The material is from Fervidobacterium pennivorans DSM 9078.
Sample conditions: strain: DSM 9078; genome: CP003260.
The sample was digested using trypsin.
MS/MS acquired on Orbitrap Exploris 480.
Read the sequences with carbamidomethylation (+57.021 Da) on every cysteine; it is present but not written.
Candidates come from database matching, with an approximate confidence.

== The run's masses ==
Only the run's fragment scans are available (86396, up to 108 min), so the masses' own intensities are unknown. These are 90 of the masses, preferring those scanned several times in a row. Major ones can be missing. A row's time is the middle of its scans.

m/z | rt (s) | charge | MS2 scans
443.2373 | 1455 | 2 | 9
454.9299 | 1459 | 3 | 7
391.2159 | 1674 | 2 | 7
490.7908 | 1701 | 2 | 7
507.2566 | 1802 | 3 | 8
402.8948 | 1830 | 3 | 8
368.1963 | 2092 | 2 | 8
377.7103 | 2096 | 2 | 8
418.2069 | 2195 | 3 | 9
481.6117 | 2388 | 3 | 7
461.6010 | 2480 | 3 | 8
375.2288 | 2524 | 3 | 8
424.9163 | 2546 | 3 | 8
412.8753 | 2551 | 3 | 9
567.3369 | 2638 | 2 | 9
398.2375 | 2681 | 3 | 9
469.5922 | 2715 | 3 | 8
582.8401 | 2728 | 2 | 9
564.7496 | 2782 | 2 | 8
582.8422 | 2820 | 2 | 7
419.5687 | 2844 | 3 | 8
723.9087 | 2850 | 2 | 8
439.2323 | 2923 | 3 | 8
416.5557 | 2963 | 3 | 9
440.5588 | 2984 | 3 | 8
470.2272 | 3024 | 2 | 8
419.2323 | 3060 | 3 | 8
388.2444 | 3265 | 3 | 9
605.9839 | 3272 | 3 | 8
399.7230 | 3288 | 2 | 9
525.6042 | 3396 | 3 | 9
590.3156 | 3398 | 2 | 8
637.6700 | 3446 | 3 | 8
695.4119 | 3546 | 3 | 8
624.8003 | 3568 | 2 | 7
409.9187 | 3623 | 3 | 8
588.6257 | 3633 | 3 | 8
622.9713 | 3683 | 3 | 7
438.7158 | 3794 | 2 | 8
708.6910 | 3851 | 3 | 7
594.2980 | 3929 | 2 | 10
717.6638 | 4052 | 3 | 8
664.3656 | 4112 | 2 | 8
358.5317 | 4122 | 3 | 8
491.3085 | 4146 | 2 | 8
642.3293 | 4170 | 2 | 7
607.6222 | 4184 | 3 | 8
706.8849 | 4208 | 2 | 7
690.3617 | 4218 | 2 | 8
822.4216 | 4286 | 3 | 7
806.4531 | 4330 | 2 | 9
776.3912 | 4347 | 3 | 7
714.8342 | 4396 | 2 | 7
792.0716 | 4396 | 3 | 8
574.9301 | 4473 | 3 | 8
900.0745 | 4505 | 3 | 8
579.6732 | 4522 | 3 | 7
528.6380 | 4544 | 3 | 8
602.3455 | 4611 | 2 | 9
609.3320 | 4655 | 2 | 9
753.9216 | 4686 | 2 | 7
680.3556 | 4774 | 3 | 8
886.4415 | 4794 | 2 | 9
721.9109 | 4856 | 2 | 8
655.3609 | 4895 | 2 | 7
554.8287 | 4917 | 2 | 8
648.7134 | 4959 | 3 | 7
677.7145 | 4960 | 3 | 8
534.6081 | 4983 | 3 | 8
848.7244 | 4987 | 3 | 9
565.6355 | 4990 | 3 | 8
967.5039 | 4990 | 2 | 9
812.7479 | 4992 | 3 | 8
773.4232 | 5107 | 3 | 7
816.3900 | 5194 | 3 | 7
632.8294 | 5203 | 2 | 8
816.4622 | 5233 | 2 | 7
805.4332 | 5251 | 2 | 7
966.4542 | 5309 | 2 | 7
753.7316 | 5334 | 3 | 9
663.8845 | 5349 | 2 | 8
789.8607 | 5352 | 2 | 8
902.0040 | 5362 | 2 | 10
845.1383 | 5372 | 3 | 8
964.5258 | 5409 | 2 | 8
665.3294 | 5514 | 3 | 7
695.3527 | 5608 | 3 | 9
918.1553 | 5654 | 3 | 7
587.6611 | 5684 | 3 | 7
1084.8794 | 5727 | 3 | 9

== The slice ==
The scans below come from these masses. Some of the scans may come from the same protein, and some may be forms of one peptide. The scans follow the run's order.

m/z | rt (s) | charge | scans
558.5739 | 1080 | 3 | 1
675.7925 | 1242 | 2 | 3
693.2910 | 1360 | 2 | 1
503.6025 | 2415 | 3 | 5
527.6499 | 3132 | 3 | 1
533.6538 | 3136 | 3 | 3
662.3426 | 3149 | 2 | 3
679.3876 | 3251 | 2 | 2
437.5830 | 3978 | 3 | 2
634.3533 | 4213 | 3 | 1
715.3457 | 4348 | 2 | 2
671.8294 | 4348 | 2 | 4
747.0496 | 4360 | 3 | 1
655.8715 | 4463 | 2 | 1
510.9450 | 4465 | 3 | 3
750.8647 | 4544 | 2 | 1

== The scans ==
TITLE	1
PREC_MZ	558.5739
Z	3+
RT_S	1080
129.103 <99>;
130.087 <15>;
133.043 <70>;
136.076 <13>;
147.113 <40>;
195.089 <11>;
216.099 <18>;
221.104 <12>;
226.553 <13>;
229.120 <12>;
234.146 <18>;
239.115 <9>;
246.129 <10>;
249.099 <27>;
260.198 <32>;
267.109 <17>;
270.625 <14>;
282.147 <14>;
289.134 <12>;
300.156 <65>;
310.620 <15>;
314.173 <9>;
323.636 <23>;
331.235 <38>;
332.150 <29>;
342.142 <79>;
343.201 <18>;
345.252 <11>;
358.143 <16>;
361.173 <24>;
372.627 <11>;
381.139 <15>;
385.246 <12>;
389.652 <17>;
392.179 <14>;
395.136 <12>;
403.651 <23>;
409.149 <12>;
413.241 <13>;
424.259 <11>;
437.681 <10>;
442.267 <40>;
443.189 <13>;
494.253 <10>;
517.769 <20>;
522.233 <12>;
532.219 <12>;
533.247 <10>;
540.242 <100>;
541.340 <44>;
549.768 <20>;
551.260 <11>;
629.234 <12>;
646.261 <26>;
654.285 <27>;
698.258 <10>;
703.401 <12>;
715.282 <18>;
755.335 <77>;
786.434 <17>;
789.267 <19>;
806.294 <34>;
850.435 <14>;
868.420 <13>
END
Peptide call: CKNENCITNPTHGE
Confidence: very strong, 99%
Protein: Aspartate carbamoyltransferase (Ferpe_0278, H9UA76)
Identified fragments: {"a1": 133.043, "y5²⁺": 270.625, "b2": 289.134, "b5²⁺": 323.636, "y3": 342.142, "b6-NH3²⁺": 395.136, "b6²⁺": 403.651, "y4": 443.189, "y5-H2O": 522.233, "b4": 532.219, "y5": 540.242, "b5-NH3": 629.234, "b5": 646.261, "y6": 654.285, "y7": 755.335, "b6-NH3": 789.267, "b6": 806.294, "y8": 868.420}

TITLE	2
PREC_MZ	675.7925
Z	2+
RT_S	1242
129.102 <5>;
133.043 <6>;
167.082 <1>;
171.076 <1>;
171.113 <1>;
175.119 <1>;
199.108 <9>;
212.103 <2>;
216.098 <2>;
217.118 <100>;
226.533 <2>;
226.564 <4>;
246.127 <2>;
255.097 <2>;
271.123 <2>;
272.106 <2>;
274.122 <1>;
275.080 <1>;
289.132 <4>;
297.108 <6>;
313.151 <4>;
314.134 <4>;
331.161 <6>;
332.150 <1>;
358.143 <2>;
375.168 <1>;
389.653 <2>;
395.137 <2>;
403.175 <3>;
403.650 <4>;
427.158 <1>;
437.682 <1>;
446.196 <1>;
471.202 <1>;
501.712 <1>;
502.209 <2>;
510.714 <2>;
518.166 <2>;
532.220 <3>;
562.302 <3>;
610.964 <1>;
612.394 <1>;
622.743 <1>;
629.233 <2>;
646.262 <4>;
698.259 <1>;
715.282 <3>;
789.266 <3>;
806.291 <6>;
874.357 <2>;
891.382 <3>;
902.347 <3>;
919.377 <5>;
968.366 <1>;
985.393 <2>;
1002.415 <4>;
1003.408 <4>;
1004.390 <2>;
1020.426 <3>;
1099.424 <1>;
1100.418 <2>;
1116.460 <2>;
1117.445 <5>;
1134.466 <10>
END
Against scan 1, this peptide measures about 323.13 Da lighter. Recurring here: scan 1's b2, b4, b5, b6 and b6²⁺. Moved by the same mass: scan 1's y5 to 217.118 (y2 here), y6 to 331.161 (y3 here).
Peptide call: CKNENCITNPT
Confidence: very strong, 99%
Protein: Aspartate carbamoyltransferase (Ferpe_0278, H9UA76)
Identified fragments: {"a1": 133.043, "y2-H2O": 199.108, "internal NP": 212.103, "internal TN": 216.098, "y2": 217.118, "internal CI-CO": 246.127, "b2-H2O": 271.123, "b2-NH3": 272.106, "internal CI": 274.122, "internal NC": 275.080, "b2": 289.132, "y3-H2O": 313.151, "y3-NH3": 314.134, "y3": 331.161, "internal CIT": 375.168, "b6-NH3²⁺": 395.137, "b3": 403.175, "b6²⁺": 403.650, "b8-H2O²⁺": 501.712, "b8²⁺": 510.714, "internal NENC": 518.166, "b4": 532.220, "b5-NH3": 629.233, "b5": 646.262, "b6-NH3": 789.266, "b6": 806.291, "a7": 891.382, "b7-NH3": 902.347, "b7": 919.377, "b8-H2O": 1002.415, "b8": 1020.426, "b9-H2O": 1116.460, "b9-NH3": 1117.445, "b9": 1134.466}

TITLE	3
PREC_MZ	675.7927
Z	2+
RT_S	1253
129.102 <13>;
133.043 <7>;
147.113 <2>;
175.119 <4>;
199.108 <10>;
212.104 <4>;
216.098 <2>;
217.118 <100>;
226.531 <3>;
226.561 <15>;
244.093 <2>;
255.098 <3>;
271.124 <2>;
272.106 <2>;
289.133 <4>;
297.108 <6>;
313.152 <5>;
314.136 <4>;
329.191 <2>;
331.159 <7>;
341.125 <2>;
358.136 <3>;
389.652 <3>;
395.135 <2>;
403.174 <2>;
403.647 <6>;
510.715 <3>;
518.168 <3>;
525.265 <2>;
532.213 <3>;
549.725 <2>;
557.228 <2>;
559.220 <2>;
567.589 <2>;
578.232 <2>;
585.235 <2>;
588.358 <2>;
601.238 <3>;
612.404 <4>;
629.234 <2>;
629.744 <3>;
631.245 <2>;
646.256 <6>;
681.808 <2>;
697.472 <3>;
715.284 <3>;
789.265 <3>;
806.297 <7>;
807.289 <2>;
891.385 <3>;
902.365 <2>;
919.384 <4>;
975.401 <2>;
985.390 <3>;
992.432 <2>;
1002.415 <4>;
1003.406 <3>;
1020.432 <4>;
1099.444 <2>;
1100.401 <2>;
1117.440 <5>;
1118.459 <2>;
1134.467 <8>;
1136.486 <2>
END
The same precursor as scan 2 and at about the same time. Recurring here: that scan's b6, b6²⁺, b7, b8, b8²⁺, b9, y2 and y3.
Peptide call: CKNENCITNPT
Confidence: very strong, 99%
Protein: Aspartate carbamoyltransferase (Ferpe_0278, H9UA76)
Identified fragments: {"a1": 133.043, "y2-H2O": 199.108, "internal NP": 212.104, "internal TN": 216.098, "y2": 217.118, "internal NE": 244.093, "b2-H2O": 271.124, "b2-NH3": 272.106, "b2": 289.133, "y3-H2O": 313.152, "y3-NH3": 314.136, "y3": 331.159, "internal NEN": 358.136, "b6-NH3²⁺": 395.135, "b3": 403.174, "b6²⁺": 403.647, "b8²⁺": 510.715, "internal NENC": 518.168, "b4": 532.213, "b9-NH3²⁺": 559.220, "b5-NH3": 629.234, "b5": 646.256, "b6-NH3": 789.265, "b6": 806.297, "a7": 891.385, "b7-NH3": 902.365, "b7": 919.384, "a8": 992.432, "b8-H2O": 1002.415, "b8-NH3": 1003.406, "b8": 1020.432, "b9-NH3": 1117.440, "b9": 1134.467}

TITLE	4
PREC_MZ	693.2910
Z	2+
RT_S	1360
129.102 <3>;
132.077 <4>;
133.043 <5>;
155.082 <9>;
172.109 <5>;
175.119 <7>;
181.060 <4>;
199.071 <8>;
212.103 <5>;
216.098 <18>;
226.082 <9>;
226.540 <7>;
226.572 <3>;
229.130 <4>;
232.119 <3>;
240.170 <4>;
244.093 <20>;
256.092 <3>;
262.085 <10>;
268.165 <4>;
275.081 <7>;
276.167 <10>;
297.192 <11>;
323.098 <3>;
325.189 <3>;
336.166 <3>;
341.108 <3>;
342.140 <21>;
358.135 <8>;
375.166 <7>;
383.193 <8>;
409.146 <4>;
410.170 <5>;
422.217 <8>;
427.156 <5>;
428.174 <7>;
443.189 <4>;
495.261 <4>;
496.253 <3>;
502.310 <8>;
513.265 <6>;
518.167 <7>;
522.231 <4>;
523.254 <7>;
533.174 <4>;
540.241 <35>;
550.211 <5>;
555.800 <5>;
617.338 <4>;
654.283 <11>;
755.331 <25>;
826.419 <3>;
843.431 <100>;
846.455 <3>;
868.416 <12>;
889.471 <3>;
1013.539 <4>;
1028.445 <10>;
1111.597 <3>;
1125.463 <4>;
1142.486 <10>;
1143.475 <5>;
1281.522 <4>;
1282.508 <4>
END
Against scan 1, this peptide measures about 288.13 Da lighter. Shared peaks include that scan's y3, y4, y5, y6, y7 and y8. Shifted by that mass: that scan's b4 to 244.093 (b2 here), b5 to 358.135 (b3 here), b6 to 518.167 (b4 here).
Peptide call: NENCITNPTHGE
Confidence: very strong, 99%
Protein: Aspartate carbamoyltransferase (Ferpe_0278, H9UA76)
Identified fragments: {"C(cam) immonium": 133.043, "a2": 216.098, "b2-H2O": 226.082, "b2": 244.093, "internal PTH": 336.166, "b3-NH3": 341.108, "y3": 342.140, "b3": 358.135, "y4": 443.189, "b4": 518.167, "y5-H2O": 522.231, "y5": 540.241, "y6": 654.283, "y7": 755.331, "y8": 868.416, "y9": 1028.445, "y10-NH3": 1125.463, "y10": 1142.486}

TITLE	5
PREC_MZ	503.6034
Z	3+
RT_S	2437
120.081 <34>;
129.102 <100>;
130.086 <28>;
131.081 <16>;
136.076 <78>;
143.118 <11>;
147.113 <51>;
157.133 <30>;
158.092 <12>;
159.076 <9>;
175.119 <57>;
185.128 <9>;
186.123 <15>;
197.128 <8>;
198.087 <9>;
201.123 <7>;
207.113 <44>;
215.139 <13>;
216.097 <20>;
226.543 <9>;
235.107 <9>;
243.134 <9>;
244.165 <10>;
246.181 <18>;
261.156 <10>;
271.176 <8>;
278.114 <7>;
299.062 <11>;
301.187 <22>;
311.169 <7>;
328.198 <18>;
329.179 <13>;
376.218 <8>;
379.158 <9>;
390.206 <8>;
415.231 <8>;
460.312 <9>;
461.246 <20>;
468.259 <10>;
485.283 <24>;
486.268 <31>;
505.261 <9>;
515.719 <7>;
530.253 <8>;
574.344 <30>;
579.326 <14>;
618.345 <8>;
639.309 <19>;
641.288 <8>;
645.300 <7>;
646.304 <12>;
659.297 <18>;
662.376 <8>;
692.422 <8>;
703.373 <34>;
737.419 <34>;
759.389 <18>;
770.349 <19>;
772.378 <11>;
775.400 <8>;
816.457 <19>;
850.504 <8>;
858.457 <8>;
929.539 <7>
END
Peptide call: GKSQEEIYNTIVK
Confidence: very strong, 99%
Protein: Aspartate carbamoyltransferase (Ferpe_0278, H9UA76)
Identified fragments: {"y1-H2O": 129.102, "y1-NH3": 130.086, "Y immonium": 136.076, "y1": 147.113, "b2": 186.123, "y2": 246.181, "internal NTI-H2O": 311.169, "internal NTI": 329.179, "internal YNT": 379.158, "y4": 460.312, "b5": 530.253, "b6-H2O": 641.288, "b6": 659.297, "y6": 737.419, "b7": 772.378, "y7": 850.504}

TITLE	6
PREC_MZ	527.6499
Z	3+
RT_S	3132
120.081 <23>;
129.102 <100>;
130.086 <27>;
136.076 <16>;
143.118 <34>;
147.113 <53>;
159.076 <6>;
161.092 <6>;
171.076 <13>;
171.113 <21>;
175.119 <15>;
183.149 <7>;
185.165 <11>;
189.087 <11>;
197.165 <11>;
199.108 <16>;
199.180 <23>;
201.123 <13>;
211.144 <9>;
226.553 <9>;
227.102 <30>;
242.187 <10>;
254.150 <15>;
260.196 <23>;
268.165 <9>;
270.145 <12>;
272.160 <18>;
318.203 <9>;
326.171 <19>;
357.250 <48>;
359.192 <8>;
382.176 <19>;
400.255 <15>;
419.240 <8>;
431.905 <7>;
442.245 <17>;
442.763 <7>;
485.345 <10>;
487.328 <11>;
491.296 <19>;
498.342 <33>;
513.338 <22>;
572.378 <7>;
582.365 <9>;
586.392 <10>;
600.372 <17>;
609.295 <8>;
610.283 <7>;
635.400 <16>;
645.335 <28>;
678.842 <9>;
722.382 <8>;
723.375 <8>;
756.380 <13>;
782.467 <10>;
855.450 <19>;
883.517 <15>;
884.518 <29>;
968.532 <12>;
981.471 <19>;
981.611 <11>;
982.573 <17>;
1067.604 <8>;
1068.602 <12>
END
Peptide call: KLSAISPNTT[-18.0106]VNIIK
Confidence: weak, 45%
Alternative assignments: KLSAISPNT[-18.0106]TVNIIK [weak, 45%]
Protein: Aspartate carbamoyltransferase (Ferpe_0278, H9UA76)
Identified fragments for the leading candidate: {"y1-H2O": 129.102, "y1-NH3": 130.086, "y1": 147.113, "b2": 242.187, "internal LSA-H2O": 254.150, "y2": 260.196, "internal LSA": 272.160, "internal SAIS": 359.192, "b4": 400.255, "y8²⁺": 442.763, "a5": 485.345, "y4": 487.328, "b5": 513.338, "a6": 572.378, "b6-H2O": 582.365, "y5": 586.392, "b6": 600.372, "internal PNTT[-18.0106]VN": 609.295, "y8": 884.518, "y10": 1068.602}

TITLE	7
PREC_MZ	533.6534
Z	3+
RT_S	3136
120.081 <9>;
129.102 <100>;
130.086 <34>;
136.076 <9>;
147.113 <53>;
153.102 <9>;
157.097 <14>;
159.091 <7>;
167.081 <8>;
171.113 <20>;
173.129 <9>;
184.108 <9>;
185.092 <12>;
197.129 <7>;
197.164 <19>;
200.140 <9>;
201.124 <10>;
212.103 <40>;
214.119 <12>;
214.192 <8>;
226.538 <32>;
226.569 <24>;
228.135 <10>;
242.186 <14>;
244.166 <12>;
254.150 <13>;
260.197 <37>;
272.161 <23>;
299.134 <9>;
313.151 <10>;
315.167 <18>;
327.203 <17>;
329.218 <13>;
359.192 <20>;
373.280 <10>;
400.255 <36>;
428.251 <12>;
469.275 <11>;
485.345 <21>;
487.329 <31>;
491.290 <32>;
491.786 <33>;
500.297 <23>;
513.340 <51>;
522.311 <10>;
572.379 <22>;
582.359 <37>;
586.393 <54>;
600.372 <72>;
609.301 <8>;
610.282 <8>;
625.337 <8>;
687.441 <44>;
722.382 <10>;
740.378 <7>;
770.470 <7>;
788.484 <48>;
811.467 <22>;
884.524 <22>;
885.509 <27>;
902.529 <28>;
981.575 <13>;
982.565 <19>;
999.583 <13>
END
Peptide call: KLSAISPNTTVNIIK
Confidence: very strong, 99%
Protein: Aspartate carbamoyltransferase (Ferpe_0278, H9UA76)
Identified fragments: {"y1-H2O": 129.102, "y1-NH3": 130.086, "y1": 147.113, "internal SP-CO": 157.097, "internal SP-H2O": 167.081, "internal LS-CO": 173.129, "internal PN-CO": 184.108, "internal SP": 185.092, "internal NI-CO": 200.140, "internal LS": 201.124, "internal PN": 212.103, "internal VN": 214.119, "a2": 214.192, "internal NI": 228.135, "b2": 242.186, "y4²⁺": 244.166, "internal LSA-H2O": 254.150, "y2": 260.197, "internal LSA": 272.161, "internal SPN": 299.134, "internal PNT": 313.151, "internal TVN": 315.167, "internal VNI": 327.203, "b3": 329.218, "internal SAIS": 359.192, "y3": 373.280, "b4": 400.255, "internal TVNI": 428.251, "a5": 485.345, "y4": 487.329, "y9-H2O²⁺": 491.290, "y9-NH3²⁺": 491.786, "y9²⁺": 500.297, "b5": 513.340, "a6": 572.379, "b6-H2O": 582.359, "y5": 586.393, "b6": 600.372, "y6": 687.441, "y7-H2O": 770.470, "y7": 788.484, "b8": 811.467, "y8-H2O": 884.524, "y8-NH3": 885.509, "y8": 902.529, "y9-H2O": 981.575, "y9-NH3": 982.565, "y9": 999.583}

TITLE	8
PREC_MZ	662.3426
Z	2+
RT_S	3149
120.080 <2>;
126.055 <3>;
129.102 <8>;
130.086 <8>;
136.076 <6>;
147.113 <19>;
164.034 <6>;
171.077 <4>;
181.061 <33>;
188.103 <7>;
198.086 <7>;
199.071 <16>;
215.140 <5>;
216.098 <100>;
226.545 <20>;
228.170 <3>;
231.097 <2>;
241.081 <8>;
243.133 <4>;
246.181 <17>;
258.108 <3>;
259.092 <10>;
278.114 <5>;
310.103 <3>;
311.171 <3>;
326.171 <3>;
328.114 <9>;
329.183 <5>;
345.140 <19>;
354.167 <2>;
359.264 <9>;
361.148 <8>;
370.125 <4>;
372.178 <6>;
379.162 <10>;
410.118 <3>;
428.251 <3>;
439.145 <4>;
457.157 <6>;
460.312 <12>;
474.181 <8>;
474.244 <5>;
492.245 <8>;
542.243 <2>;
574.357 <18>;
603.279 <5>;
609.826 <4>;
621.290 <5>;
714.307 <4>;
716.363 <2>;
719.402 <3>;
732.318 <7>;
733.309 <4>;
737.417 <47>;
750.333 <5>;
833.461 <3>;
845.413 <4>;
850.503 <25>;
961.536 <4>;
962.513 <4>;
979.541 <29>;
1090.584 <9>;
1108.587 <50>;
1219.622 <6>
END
Compared with scan 5, this peptide measures about 185.12 Da lighter. Recurring here: scan 5's y1, y2, y4, y6 and y7. Shifted by that mass: scan 5's b5 to 345.140 (b3 here), b6 to 474.181 (b4 here).
Peptide call: SQEEIYNTIVK
Confidence: very strong, 99%
Protein: Aspartate carbamoyltransferase (Ferpe_0278, H9UA76)
Identified fragments: {"y1-H2O": 129.102, "y1-NH3": 130.086, "Y immonium": 136.076, "y1": 147.113, "a2": 188.103, "b2-H2O": 198.086, "b2-NH3": 199.071, "internal TI": 215.140, "b2": 216.098, "y2-H2O": 228.170, "internal EE-CO": 231.097, "internal EE-H2O": 241.081, "internal EI": 243.133, "y2": 246.181, "internal QE": 258.108, "internal EE": 259.092, "internal YN": 278.114, "internal NTI-H2O": 311.171, "b3-NH3": 328.114, "internal NTI": 329.183, "b3": 345.140, "internal EEI-H2O": 354.167, "y3": 359.264, "internal YNT-H2O": 361.148, "internal EEI": 372.178, "internal YNT": 379.162, "internal NTIV": 428.251, "b4-NH3": 457.157, "y4": 460.312, "b4": 474.181, "internal IYNT": 492.245, "y5": 574.357, "y10-H2O²⁺": 609.826, "y6-H2O": 719.402, "b6-H2O": 732.318, "b6-NH3": 733.309, "y6": 737.417, "b6": 750.333, "y7": 850.503, "y8-H2O": 961.536, "y8-NH3": 962.513, "y8": 979.541, "y9-H2O": 1090.584, "y9": 1108.587, "y10-NH3": 1219.622}

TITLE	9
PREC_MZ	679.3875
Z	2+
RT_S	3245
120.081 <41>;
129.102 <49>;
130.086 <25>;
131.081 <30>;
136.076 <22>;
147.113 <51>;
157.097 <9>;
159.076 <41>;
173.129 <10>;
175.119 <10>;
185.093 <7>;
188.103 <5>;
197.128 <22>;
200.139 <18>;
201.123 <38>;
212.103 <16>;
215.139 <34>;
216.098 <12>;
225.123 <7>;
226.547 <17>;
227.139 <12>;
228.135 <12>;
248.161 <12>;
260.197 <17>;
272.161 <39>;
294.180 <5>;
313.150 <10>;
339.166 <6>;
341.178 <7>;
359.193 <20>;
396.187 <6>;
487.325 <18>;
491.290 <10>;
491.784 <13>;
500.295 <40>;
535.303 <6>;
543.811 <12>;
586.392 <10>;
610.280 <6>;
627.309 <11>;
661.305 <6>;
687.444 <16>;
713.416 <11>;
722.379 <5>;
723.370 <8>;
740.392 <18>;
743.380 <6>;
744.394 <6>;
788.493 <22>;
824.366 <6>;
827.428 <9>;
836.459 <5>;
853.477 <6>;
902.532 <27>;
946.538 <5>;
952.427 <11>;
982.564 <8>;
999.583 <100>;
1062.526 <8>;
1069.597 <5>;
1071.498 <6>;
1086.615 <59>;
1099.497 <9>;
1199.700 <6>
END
Against scan 7, this peptide measures about 241.18 Da lighter. The peaks in common include that scan's y2, y4, y5, y6, y7, y8, y9 and y9²⁺. Shifted by that mass: that scan's b4 to 159.076 (b2 here), b5 to 272.161 (b3 here), b6 to 359.193 (b4 here).
Peptide call: SAISPNTTVNIIK
Confidence: very strong, 99%
Protein: Aspartate carbamoyltransferase (Ferpe_0278, H9UA76)
Identified fragments: {"y1-H2O": 129.102, "y1-NH3": 130.086, "a2": 131.081, "y1": 147.113, "internal SP-CO": 157.097, "b2": 159.076, "internal IS-CO": 173.129, "internal SP": 185.093, "internal NT-CO": 188.103, "internal NI-CO": 200.139, "internal IS": 201.123, "internal PN": 212.103, "internal NT": 216.098, "internal NI": 228.135, "y2": 260.197, "b3": 272.161, "internal PNT": 313.150, "b4-H2O": 341.178, "b4": 359.193, "y4": 487.325, "y9-H2O²⁺": 491.290, "y9-NH3²⁺": 491.784, "y9²⁺": 500.295, "y10-NH3²⁺": 535.303, "y10²⁺": 543.811, "y5": 586.392, "internal PNTTVN": 627.309, "y6": 687.444, "y7": 788.493, "y8": 902.532, "y9-NH3": 982.564, "y9": 999.583, "y10-NH3": 1069.597, "y10": 1086.615, "y11": 1199.700}

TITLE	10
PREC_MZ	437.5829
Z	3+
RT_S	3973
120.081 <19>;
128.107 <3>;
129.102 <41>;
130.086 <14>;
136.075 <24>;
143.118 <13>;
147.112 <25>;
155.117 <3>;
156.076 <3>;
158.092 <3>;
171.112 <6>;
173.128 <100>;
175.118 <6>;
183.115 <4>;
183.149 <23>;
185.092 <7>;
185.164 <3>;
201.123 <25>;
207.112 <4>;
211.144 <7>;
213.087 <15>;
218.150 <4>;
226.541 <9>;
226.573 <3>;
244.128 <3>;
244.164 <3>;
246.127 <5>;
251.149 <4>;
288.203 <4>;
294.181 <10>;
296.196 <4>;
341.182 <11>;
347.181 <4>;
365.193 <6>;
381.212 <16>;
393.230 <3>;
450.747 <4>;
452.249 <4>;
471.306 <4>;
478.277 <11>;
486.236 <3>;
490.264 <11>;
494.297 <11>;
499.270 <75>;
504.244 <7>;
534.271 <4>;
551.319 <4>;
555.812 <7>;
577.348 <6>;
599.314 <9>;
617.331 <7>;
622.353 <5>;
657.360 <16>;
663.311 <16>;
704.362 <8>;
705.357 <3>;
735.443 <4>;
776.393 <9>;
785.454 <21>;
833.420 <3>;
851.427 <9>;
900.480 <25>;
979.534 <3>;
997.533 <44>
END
Peptide call: ISLPDKYLSFK
Confidence: very strong, 99%
Protein: Aspartate carbamoyltransferase (Ferpe_0278, H9UA76)
Identified fragments: {"F immonium": 120.081, "y1-H2O": 129.102, "y1-NH3": 130.086, "Y immonium": 136.075, "y1": 147.112, "a2": 173.128, "b2-H2O": 183.115, "internal LP-CO": 183.149, "internal PD-CO": 185.092, "b2": 201.123, "internal LP": 211.144, "internal PD": 213.087, "internal DK": 244.128, "y2": 294.181, "b3-H2O": 296.196, "internal PDK": 341.182, "y3": 381.212, "y6²⁺": 393.230, "y7²⁺": 450.747, "y8-H2O²⁺": 490.264, "y4": 494.297, "y8²⁺": 499.270, "internal PDKY": 504.244, "y9²⁺": 555.812, "internal PDKYL": 617.331, "y5": 657.360, "internal PDKYLS": 704.362, "y6": 785.454, "y7": 900.480, "y8": 997.533}

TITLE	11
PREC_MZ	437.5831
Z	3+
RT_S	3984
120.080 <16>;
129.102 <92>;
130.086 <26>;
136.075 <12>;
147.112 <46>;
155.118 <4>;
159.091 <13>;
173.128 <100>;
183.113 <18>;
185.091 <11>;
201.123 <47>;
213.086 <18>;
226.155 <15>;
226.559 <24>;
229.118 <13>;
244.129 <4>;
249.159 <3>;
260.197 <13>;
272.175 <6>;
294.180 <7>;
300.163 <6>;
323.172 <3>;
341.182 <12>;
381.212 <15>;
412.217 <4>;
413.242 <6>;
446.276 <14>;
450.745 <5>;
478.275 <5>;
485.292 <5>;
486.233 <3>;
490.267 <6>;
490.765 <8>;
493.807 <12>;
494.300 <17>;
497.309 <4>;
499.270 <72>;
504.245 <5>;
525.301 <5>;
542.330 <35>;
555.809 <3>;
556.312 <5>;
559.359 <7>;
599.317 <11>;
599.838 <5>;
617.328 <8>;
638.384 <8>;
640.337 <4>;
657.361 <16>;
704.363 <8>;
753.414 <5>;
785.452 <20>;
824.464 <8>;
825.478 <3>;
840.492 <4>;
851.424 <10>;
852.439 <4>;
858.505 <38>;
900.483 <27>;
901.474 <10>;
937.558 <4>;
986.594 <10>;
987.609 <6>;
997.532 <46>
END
The same precursor as scan 10 and at about the same time. The peaks in common include scan 10's y4, y5, y6, y7, y7²⁺, y8, y8²⁺ and y9²⁺.
Peptide call: ISLPDKYLSFK
Confidence: very strong, 99%
Protein: Aspartate carbamoyltransferase (Ferpe_0278, H9UA76)
Identified fragments: {"F immonium": 120.080, "y1-H2O": 129.102, "y1-NH3": 130.086, "Y immonium": 136.075, "y1": 147.112, "a2": 173.128, "b2-H2O": 183.113, "internal PD-CO": 185.091, "b2": 201.123, "internal PD": 213.086, "internal DK": 244.129, "y2": 294.180, "internal PDK": 341.182, "y3": 381.212, "y7²⁺": 450.745, "y8-H2O²⁺": 490.267, "y4": 494.300, "y8²⁺": 499.270, "internal PDKY": 504.245, "y9²⁺": 555.809, "internal PDKYL": 617.328, "y5-NH3": 640.337, "y5": 657.361, "internal PDKYLS": 704.363, "y6": 785.452, "y7": 900.483, "y8": 997.532}

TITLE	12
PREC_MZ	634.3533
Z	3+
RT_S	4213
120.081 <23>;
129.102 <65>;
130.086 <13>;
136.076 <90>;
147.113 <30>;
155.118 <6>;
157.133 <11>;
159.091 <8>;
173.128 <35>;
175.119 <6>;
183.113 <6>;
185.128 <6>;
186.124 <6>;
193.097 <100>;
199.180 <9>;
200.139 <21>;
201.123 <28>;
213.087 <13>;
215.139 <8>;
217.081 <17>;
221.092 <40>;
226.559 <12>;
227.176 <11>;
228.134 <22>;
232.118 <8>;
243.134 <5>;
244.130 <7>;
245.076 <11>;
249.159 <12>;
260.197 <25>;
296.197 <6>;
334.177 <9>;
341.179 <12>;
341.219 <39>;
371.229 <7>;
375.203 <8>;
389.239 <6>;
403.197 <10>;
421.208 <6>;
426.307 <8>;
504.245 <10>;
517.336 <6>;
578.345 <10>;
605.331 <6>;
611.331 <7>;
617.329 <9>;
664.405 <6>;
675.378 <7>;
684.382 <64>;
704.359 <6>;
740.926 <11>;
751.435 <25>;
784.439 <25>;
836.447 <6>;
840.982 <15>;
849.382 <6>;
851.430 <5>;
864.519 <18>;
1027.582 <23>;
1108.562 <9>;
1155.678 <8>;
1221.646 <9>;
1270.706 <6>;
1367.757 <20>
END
Peptide call: GYISLPDKYLSFKEIK
Confidence: very strong, 99%
Protein: Aspartate carbamoyltransferase (Ferpe_0278, H9UA76)
Identified fragments: {"F immonium": 120.081, "y1-H2O": 129.102, "y1-NH3": 130.086, "Y immonium": 136.076, "y1": 147.113, "internal IS-CO": 173.128, "internal IS-H2O": 183.113, "a2": 193.097, "internal IS": 201.123, "internal PD": 213.087, "internal EI-CO": 215.139, "b2": 221.092, "internal EI": 243.134, "internal DK": 244.130, "y2": 260.197, "b3": 334.177, "internal PDK": 341.179, "y3-H2O": 371.229, "y3": 389.239, "b4-H2O": 403.197, "b4": 421.208, "internal PDKY": 504.245, "y4": 517.336, "y9²⁺": 578.345, "internal PDKYL": 617.329, "y5": 664.405, "y11-H2O²⁺": 675.378, "y11²⁺": 684.382, "internal PDKYLS": 704.359, "y12²⁺": 740.926, "y6": 751.435, "y13²⁺": 784.439, "y14²⁺": 840.982, "y7": 864.519, "y8": 1027.582, "y9": 1155.678, "y10": 1270.706, "y11": 1367.757}

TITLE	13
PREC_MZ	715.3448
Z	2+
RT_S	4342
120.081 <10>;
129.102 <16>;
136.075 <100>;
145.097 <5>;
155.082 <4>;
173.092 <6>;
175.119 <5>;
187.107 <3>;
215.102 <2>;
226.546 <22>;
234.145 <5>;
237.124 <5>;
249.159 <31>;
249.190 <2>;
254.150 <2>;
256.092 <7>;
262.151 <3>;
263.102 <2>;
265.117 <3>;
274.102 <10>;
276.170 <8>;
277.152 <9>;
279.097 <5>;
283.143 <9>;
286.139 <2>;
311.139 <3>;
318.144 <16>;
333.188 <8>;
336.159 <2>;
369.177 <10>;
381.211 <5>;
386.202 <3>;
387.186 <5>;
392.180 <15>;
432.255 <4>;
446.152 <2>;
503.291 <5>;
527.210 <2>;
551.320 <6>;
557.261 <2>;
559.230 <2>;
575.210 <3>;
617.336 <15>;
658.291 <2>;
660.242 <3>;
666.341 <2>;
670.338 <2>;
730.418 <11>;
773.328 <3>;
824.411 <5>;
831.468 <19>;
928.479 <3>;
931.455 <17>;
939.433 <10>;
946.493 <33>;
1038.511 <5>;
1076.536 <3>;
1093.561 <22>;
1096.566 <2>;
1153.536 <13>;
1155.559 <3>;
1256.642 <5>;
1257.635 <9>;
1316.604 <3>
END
Peptide call: LYDVDSADGIFKS
Confidence: very strong, 99%
Protein: Aspartate carbamoyltransferase (Ferpe_0278, H9UA76)
Identified fragments: {"F immonium": 120.081, "Y immonium": 136.075, "y2": 234.145, "a2": 249.159, "internal DSA-H2O": 256.092, "internal DSA": 274.102, "b2": 277.152, "internal DGI": 286.139, "y3": 381.211, "b3": 392.180, "y5": 551.320, "y6": 666.341, "y8": 824.411, "y9": 939.433, "y10": 1038.511, "y11": 1153.536, "y12": 1316.604}

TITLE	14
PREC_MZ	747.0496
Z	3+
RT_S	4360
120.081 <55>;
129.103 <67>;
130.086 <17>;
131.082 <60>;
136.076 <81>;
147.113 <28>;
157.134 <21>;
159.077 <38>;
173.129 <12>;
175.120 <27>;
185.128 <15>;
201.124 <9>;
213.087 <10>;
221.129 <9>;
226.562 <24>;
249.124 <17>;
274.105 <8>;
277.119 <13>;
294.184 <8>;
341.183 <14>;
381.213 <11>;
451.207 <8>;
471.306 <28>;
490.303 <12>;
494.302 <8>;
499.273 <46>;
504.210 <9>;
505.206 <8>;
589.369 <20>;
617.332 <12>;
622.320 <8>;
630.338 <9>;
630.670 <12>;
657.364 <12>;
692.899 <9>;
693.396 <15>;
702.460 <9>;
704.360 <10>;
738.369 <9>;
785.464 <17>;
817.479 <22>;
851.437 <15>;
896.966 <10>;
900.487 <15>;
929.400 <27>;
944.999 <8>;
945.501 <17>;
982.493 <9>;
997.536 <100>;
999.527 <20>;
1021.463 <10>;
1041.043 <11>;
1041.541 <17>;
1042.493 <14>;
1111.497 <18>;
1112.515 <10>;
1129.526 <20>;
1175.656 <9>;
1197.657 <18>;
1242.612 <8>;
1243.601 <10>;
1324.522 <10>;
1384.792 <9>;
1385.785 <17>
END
Against scan 11, the neutral mass is about 928.40 Da heavier. Shared peaks include scan 11's y2, y3, y4, y5, y6, y7, y8 and y8²⁺. Shifted by that mass: scan 11's b2 to 1129.526 (b11 here).
Peptide call: SADGSYKGYISLPDKYLSFK
Confidence: very strong, 99%
Protein: Aspartate carbamoyltransferase (Ferpe_0278, H9UA76)
Identified fragments: {"F immonium": 120.081, "y1-H2O": 129.103, "y1-NH3": 130.086, "a2": 131.082, "Y immonium": 136.076, "y1": 147.113, "b2": 159.077, "internal IS-CO": 173.129, "internal IS": 201.124, "internal PD": 213.087, "b3": 274.105, "y2": 294.184, "internal PDK": 341.183, "y3": 381.213, "y4": 494.302, "y8²⁺": 499.273, "internal PDKYL": 617.332, "y5": 657.364, "internal PDKYLS": 704.360, "y6": 785.464, "y7": 900.487, "b9": 929.400, "y8": 997.536, "y18²⁺": 1041.043, "y18²⁺ M+1": 1041.541, "b10": 1042.493, "b11-H2O": 1111.497, "b11-NH3": 1112.515, "b11": 1129.526, "y10": 1197.657, "b12": 1242.612}

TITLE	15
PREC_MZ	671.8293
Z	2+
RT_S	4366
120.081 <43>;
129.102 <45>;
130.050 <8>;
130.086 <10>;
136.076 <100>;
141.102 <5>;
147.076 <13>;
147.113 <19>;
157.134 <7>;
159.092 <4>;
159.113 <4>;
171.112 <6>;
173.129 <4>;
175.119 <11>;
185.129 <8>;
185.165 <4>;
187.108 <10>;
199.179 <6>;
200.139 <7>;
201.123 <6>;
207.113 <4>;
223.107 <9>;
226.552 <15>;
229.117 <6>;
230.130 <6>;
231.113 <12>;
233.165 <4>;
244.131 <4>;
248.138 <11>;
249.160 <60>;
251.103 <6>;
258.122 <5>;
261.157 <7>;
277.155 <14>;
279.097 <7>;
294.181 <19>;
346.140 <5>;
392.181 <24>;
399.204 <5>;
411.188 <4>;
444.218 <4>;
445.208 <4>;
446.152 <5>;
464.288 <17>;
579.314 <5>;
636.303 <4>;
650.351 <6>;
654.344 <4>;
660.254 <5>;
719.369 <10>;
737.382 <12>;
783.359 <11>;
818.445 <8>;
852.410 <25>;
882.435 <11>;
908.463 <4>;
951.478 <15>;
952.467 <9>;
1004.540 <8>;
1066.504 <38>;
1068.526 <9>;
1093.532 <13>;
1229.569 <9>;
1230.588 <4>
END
Relative to scan 13, this peptide measures about 87.03 Da lighter. The peaks in common include that scan's b2 and b3. Moved by the same mass: scan 13's y2 to 147.113 (y1 here), y3 to 294.181 (y2 here), y5 to 464.288 (y4 here), y6 to 579.314 (y5 here), y8 to 737.382 (y7 here).
Peptide call: LYDVDSADGIFK
Confidence: very strong, 99%
Protein: Aspartate carbamoyltransferase (Ferpe_0278, H9UA76)
Identified fragments: {"F immonium": 120.081, "y1-H2O": 129.102, "y1-NH3": 130.086, "Y immonium": 136.076, "y1": 147.113, "internal GI": 171.112, "internal IF-CO": 233.165, "a2": 249.160, "internal YD-CO": 251.103, "internal IF": 261.157, "b2": 277.155, "internal YD": 279.097, "y2": 294.181, "b3": 392.181, "y4": 464.288, "y5": 579.314, "y6": 650.351, "y7-H2O": 719.369, "y7": 737.382, "y8": 852.410, "y9": 951.478, "y10": 1066.504, "y11": 1229.569}

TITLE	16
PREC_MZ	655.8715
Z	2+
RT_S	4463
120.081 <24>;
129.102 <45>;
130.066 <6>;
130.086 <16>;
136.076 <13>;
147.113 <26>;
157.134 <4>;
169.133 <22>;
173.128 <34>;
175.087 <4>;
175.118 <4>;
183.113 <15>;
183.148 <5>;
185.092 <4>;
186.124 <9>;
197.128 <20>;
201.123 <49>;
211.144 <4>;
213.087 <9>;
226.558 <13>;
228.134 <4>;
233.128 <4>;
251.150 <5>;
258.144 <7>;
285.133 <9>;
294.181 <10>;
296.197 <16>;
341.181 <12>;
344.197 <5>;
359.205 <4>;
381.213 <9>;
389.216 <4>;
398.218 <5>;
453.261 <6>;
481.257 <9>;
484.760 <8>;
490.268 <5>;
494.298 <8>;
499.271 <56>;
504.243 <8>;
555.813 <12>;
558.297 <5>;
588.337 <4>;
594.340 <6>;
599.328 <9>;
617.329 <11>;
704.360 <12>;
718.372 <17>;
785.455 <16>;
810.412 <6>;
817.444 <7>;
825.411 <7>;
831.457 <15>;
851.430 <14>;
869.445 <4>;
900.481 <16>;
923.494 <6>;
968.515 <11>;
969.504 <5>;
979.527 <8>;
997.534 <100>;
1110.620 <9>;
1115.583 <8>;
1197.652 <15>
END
The same neutral mass as scan 11, at another charge, but 8 min later. Shared peaks include that scan's y2, y3, y4, y6, y7, y8, y8²⁺ and y9²⁺.
Peptide call: ISLPDKYLSFK
Confidence: very strong, 99%
Protein: Aspartate carbamoyltransferase (Ferpe_0278, H9UA76)
Identified fragments: {"F immonium": 120.081, "y1-H2O": 129.102, "y1-NH3": 130.086, "Y immonium": 136.076, "y1": 147.113, "a2": 173.128, "b2-H2O": 183.113, "internal LP-CO": 183.148, "internal PD-CO": 185.092, "b2": 201.123, "internal LP": 211.144, "internal PD": 213.087, "y2": 294.181, "b3-H2O": 296.197, "internal PDK": 341.181, "y3": 381.213, "y8-H2O²⁺": 490.268, "y4": 494.298, "y8²⁺": 499.271, "internal PDKY": 504.243, "y9²⁺": 555.813, "y10²⁺": 599.328, "internal PDKYL": 617.329, "internal PDKYLS": 704.360, "y6": 785.455, "b7": 817.444, "y7": 900.481, "y8-H2O": 979.527, "y8": 997.534, "y9": 1110.620, "y10": 1197.652}

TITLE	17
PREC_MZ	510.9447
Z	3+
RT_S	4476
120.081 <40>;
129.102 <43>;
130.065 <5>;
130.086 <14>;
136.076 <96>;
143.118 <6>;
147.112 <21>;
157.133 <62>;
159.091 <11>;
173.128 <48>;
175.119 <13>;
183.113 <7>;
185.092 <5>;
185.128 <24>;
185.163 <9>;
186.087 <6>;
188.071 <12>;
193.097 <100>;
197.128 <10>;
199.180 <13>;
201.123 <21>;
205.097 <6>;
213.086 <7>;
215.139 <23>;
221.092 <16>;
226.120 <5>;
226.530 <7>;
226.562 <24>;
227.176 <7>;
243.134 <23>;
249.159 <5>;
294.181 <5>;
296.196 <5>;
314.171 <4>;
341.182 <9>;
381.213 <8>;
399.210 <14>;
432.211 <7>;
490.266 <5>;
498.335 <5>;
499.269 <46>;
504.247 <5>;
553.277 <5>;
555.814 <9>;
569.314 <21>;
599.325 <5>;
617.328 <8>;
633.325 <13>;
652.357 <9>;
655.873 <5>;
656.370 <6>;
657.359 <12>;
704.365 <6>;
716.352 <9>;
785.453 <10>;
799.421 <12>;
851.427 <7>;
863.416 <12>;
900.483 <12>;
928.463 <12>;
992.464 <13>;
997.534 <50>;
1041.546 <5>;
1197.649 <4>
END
Compared with scan 16, the neutral mass is about 220.08 Da heavier. Recurring here: that scan's y3, y6, y7, y8, y8²⁺, y9²⁺, y10 and y10²⁺.
Peptide call: GYISLPDKYLSFK
Confidence: very strong, 99%
Protein: Aspartate carbamoyltransferase (Ferpe_0278, H9UA76)
Identified fragments: {"F immonium": 120.081, "y1-H2O": 129.102, "y1-NH3": 130.086, "Y immonium": 136.076, "y1": 147.112, "internal IS-CO": 173.128, "internal IS-H2O": 183.113, "internal PD-CO": 185.092, "a2": 193.097, "internal IS": 201.123, "internal PD": 213.086, "b2": 221.092, "y2": 294.181, "internal PDK": 341.182, "y3": 381.213, "y8-H2O²⁺": 490.266, "y8²⁺": 499.269, "internal PDKY": 504.247, "y9²⁺": 555.814, "y10²⁺": 599.325, "internal PDKYL": 617.328, "y11²⁺": 655.873, "y11²⁺ M+1": 656.370, "y5": 657.359, "internal PDKYLS": 704.365, "y6": 785.453, "y7": 900.483, "y8": 997.534, "y10": 1197.649}

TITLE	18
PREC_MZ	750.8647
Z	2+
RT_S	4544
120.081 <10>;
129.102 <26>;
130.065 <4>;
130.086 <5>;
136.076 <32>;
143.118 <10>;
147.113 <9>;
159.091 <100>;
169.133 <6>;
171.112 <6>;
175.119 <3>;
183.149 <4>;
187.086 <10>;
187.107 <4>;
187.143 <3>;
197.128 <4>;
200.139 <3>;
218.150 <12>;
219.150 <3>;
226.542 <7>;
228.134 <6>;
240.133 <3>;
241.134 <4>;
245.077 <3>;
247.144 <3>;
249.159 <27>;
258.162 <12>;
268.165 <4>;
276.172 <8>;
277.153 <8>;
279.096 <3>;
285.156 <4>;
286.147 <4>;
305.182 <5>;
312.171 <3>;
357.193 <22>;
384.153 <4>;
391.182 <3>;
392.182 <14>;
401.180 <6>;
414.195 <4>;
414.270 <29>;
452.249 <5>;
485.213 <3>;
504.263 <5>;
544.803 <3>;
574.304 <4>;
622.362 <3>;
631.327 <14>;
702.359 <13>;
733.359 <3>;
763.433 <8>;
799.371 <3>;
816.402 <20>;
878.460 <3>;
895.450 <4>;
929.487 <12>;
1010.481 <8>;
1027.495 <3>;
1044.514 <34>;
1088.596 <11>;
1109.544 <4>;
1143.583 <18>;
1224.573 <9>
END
Against scan 13, the neutral mass is about 71.04 Da heavier. Shared peaks include that scan's b2 and b3. Moved by the same mass: that scan's y2 to 305.182 (y3 here), y3 to 452.249 (y4 here), y5 to 622.362 (y6 here), y8 to 895.450 (y9 here), y9 to 1010.481 (y10 here).
Peptide call: LYDVDSADGIFKSA
Confidence: strong, 90%
Protein: Aspartate carbamoyltransferase (Ferpe_0278, H9UA76)
Identified fragments: {"F immonium": 120.081, "Y immonium": 136.076, "a2": 249.159, "b2": 277.153, "y3": 305.182, "b3": 392.182, "y4": 452.249, "y6": 622.362, "y9": 895.450, "y10": 1010.481, "y11": 1109.544, "y12": 1224.573}

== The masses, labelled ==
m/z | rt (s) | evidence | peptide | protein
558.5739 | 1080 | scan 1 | CKNENCITNPTHGE | Aspartate carbamoyltransferase (H9UA76)
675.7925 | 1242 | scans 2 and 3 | CKNENCITNPT | Aspartate carbamoyltransferase (H9UA76)
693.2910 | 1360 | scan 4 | NENCITNPTHGE | Aspartate carbamoyltransferase (H9UA76)
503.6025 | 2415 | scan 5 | GKSQEEIYNTIVK | Aspartate carbamoyltransferase (H9UA76)
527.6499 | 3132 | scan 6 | KLSAISPNTT[-18.0106]VNIIK (site uncertain) | Aspartate carbamoyltransferase (H9UA76)
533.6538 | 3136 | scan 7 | KLSAISPNTTVNIIK | Aspartate carbamoyltransferase (H9UA76)
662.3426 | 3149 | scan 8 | SQEEIYNTIVK | Aspartate carbamoyltransferase (H9UA76)
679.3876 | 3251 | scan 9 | SAISPNTTVNIIK | Aspartate carbamoyltransferase (H9UA76)
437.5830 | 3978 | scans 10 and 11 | ISLPDKYLSFK | Aspartate carbamoyltransferase (H9UA76)
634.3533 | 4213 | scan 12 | GYISLPDKYLSFKEIK | Aspartate carbamoyltransferase (H9UA76)
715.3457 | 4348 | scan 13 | LYDVDSADGIFKS | Aspartate carbamoyltransferase (H9UA76)
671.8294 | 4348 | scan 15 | LYDVDSADGIFK | Aspartate carbamoyltransferase (H9UA76)
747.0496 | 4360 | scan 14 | SADGSYKGYISLPDKYLSFK | Aspartate carbamoyltransferase (H9UA76)
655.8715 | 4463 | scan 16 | ISLPDKYLSFK | Aspartate carbamoyltransferase (H9UA76)
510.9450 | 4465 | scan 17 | GYISLPDKYLSFK | Aspartate carbamoyltransferase (H9UA76)
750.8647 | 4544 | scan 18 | LYDVDSADGIFKSA | Aspartate carbamoyltransferase (H9UA76)

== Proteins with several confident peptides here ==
- Scans 1, 2, 3, 4, 5, 6, 7, 8, 9, 10, 11, 12, 13, 14, 15, 16, 17 and 18: 14 peptides of Aspartate carbamoyltransferase (Ferpe_0278, H9UA76). These scans cover residues 387-399, 406-455 and 479-492 of its 522 residues.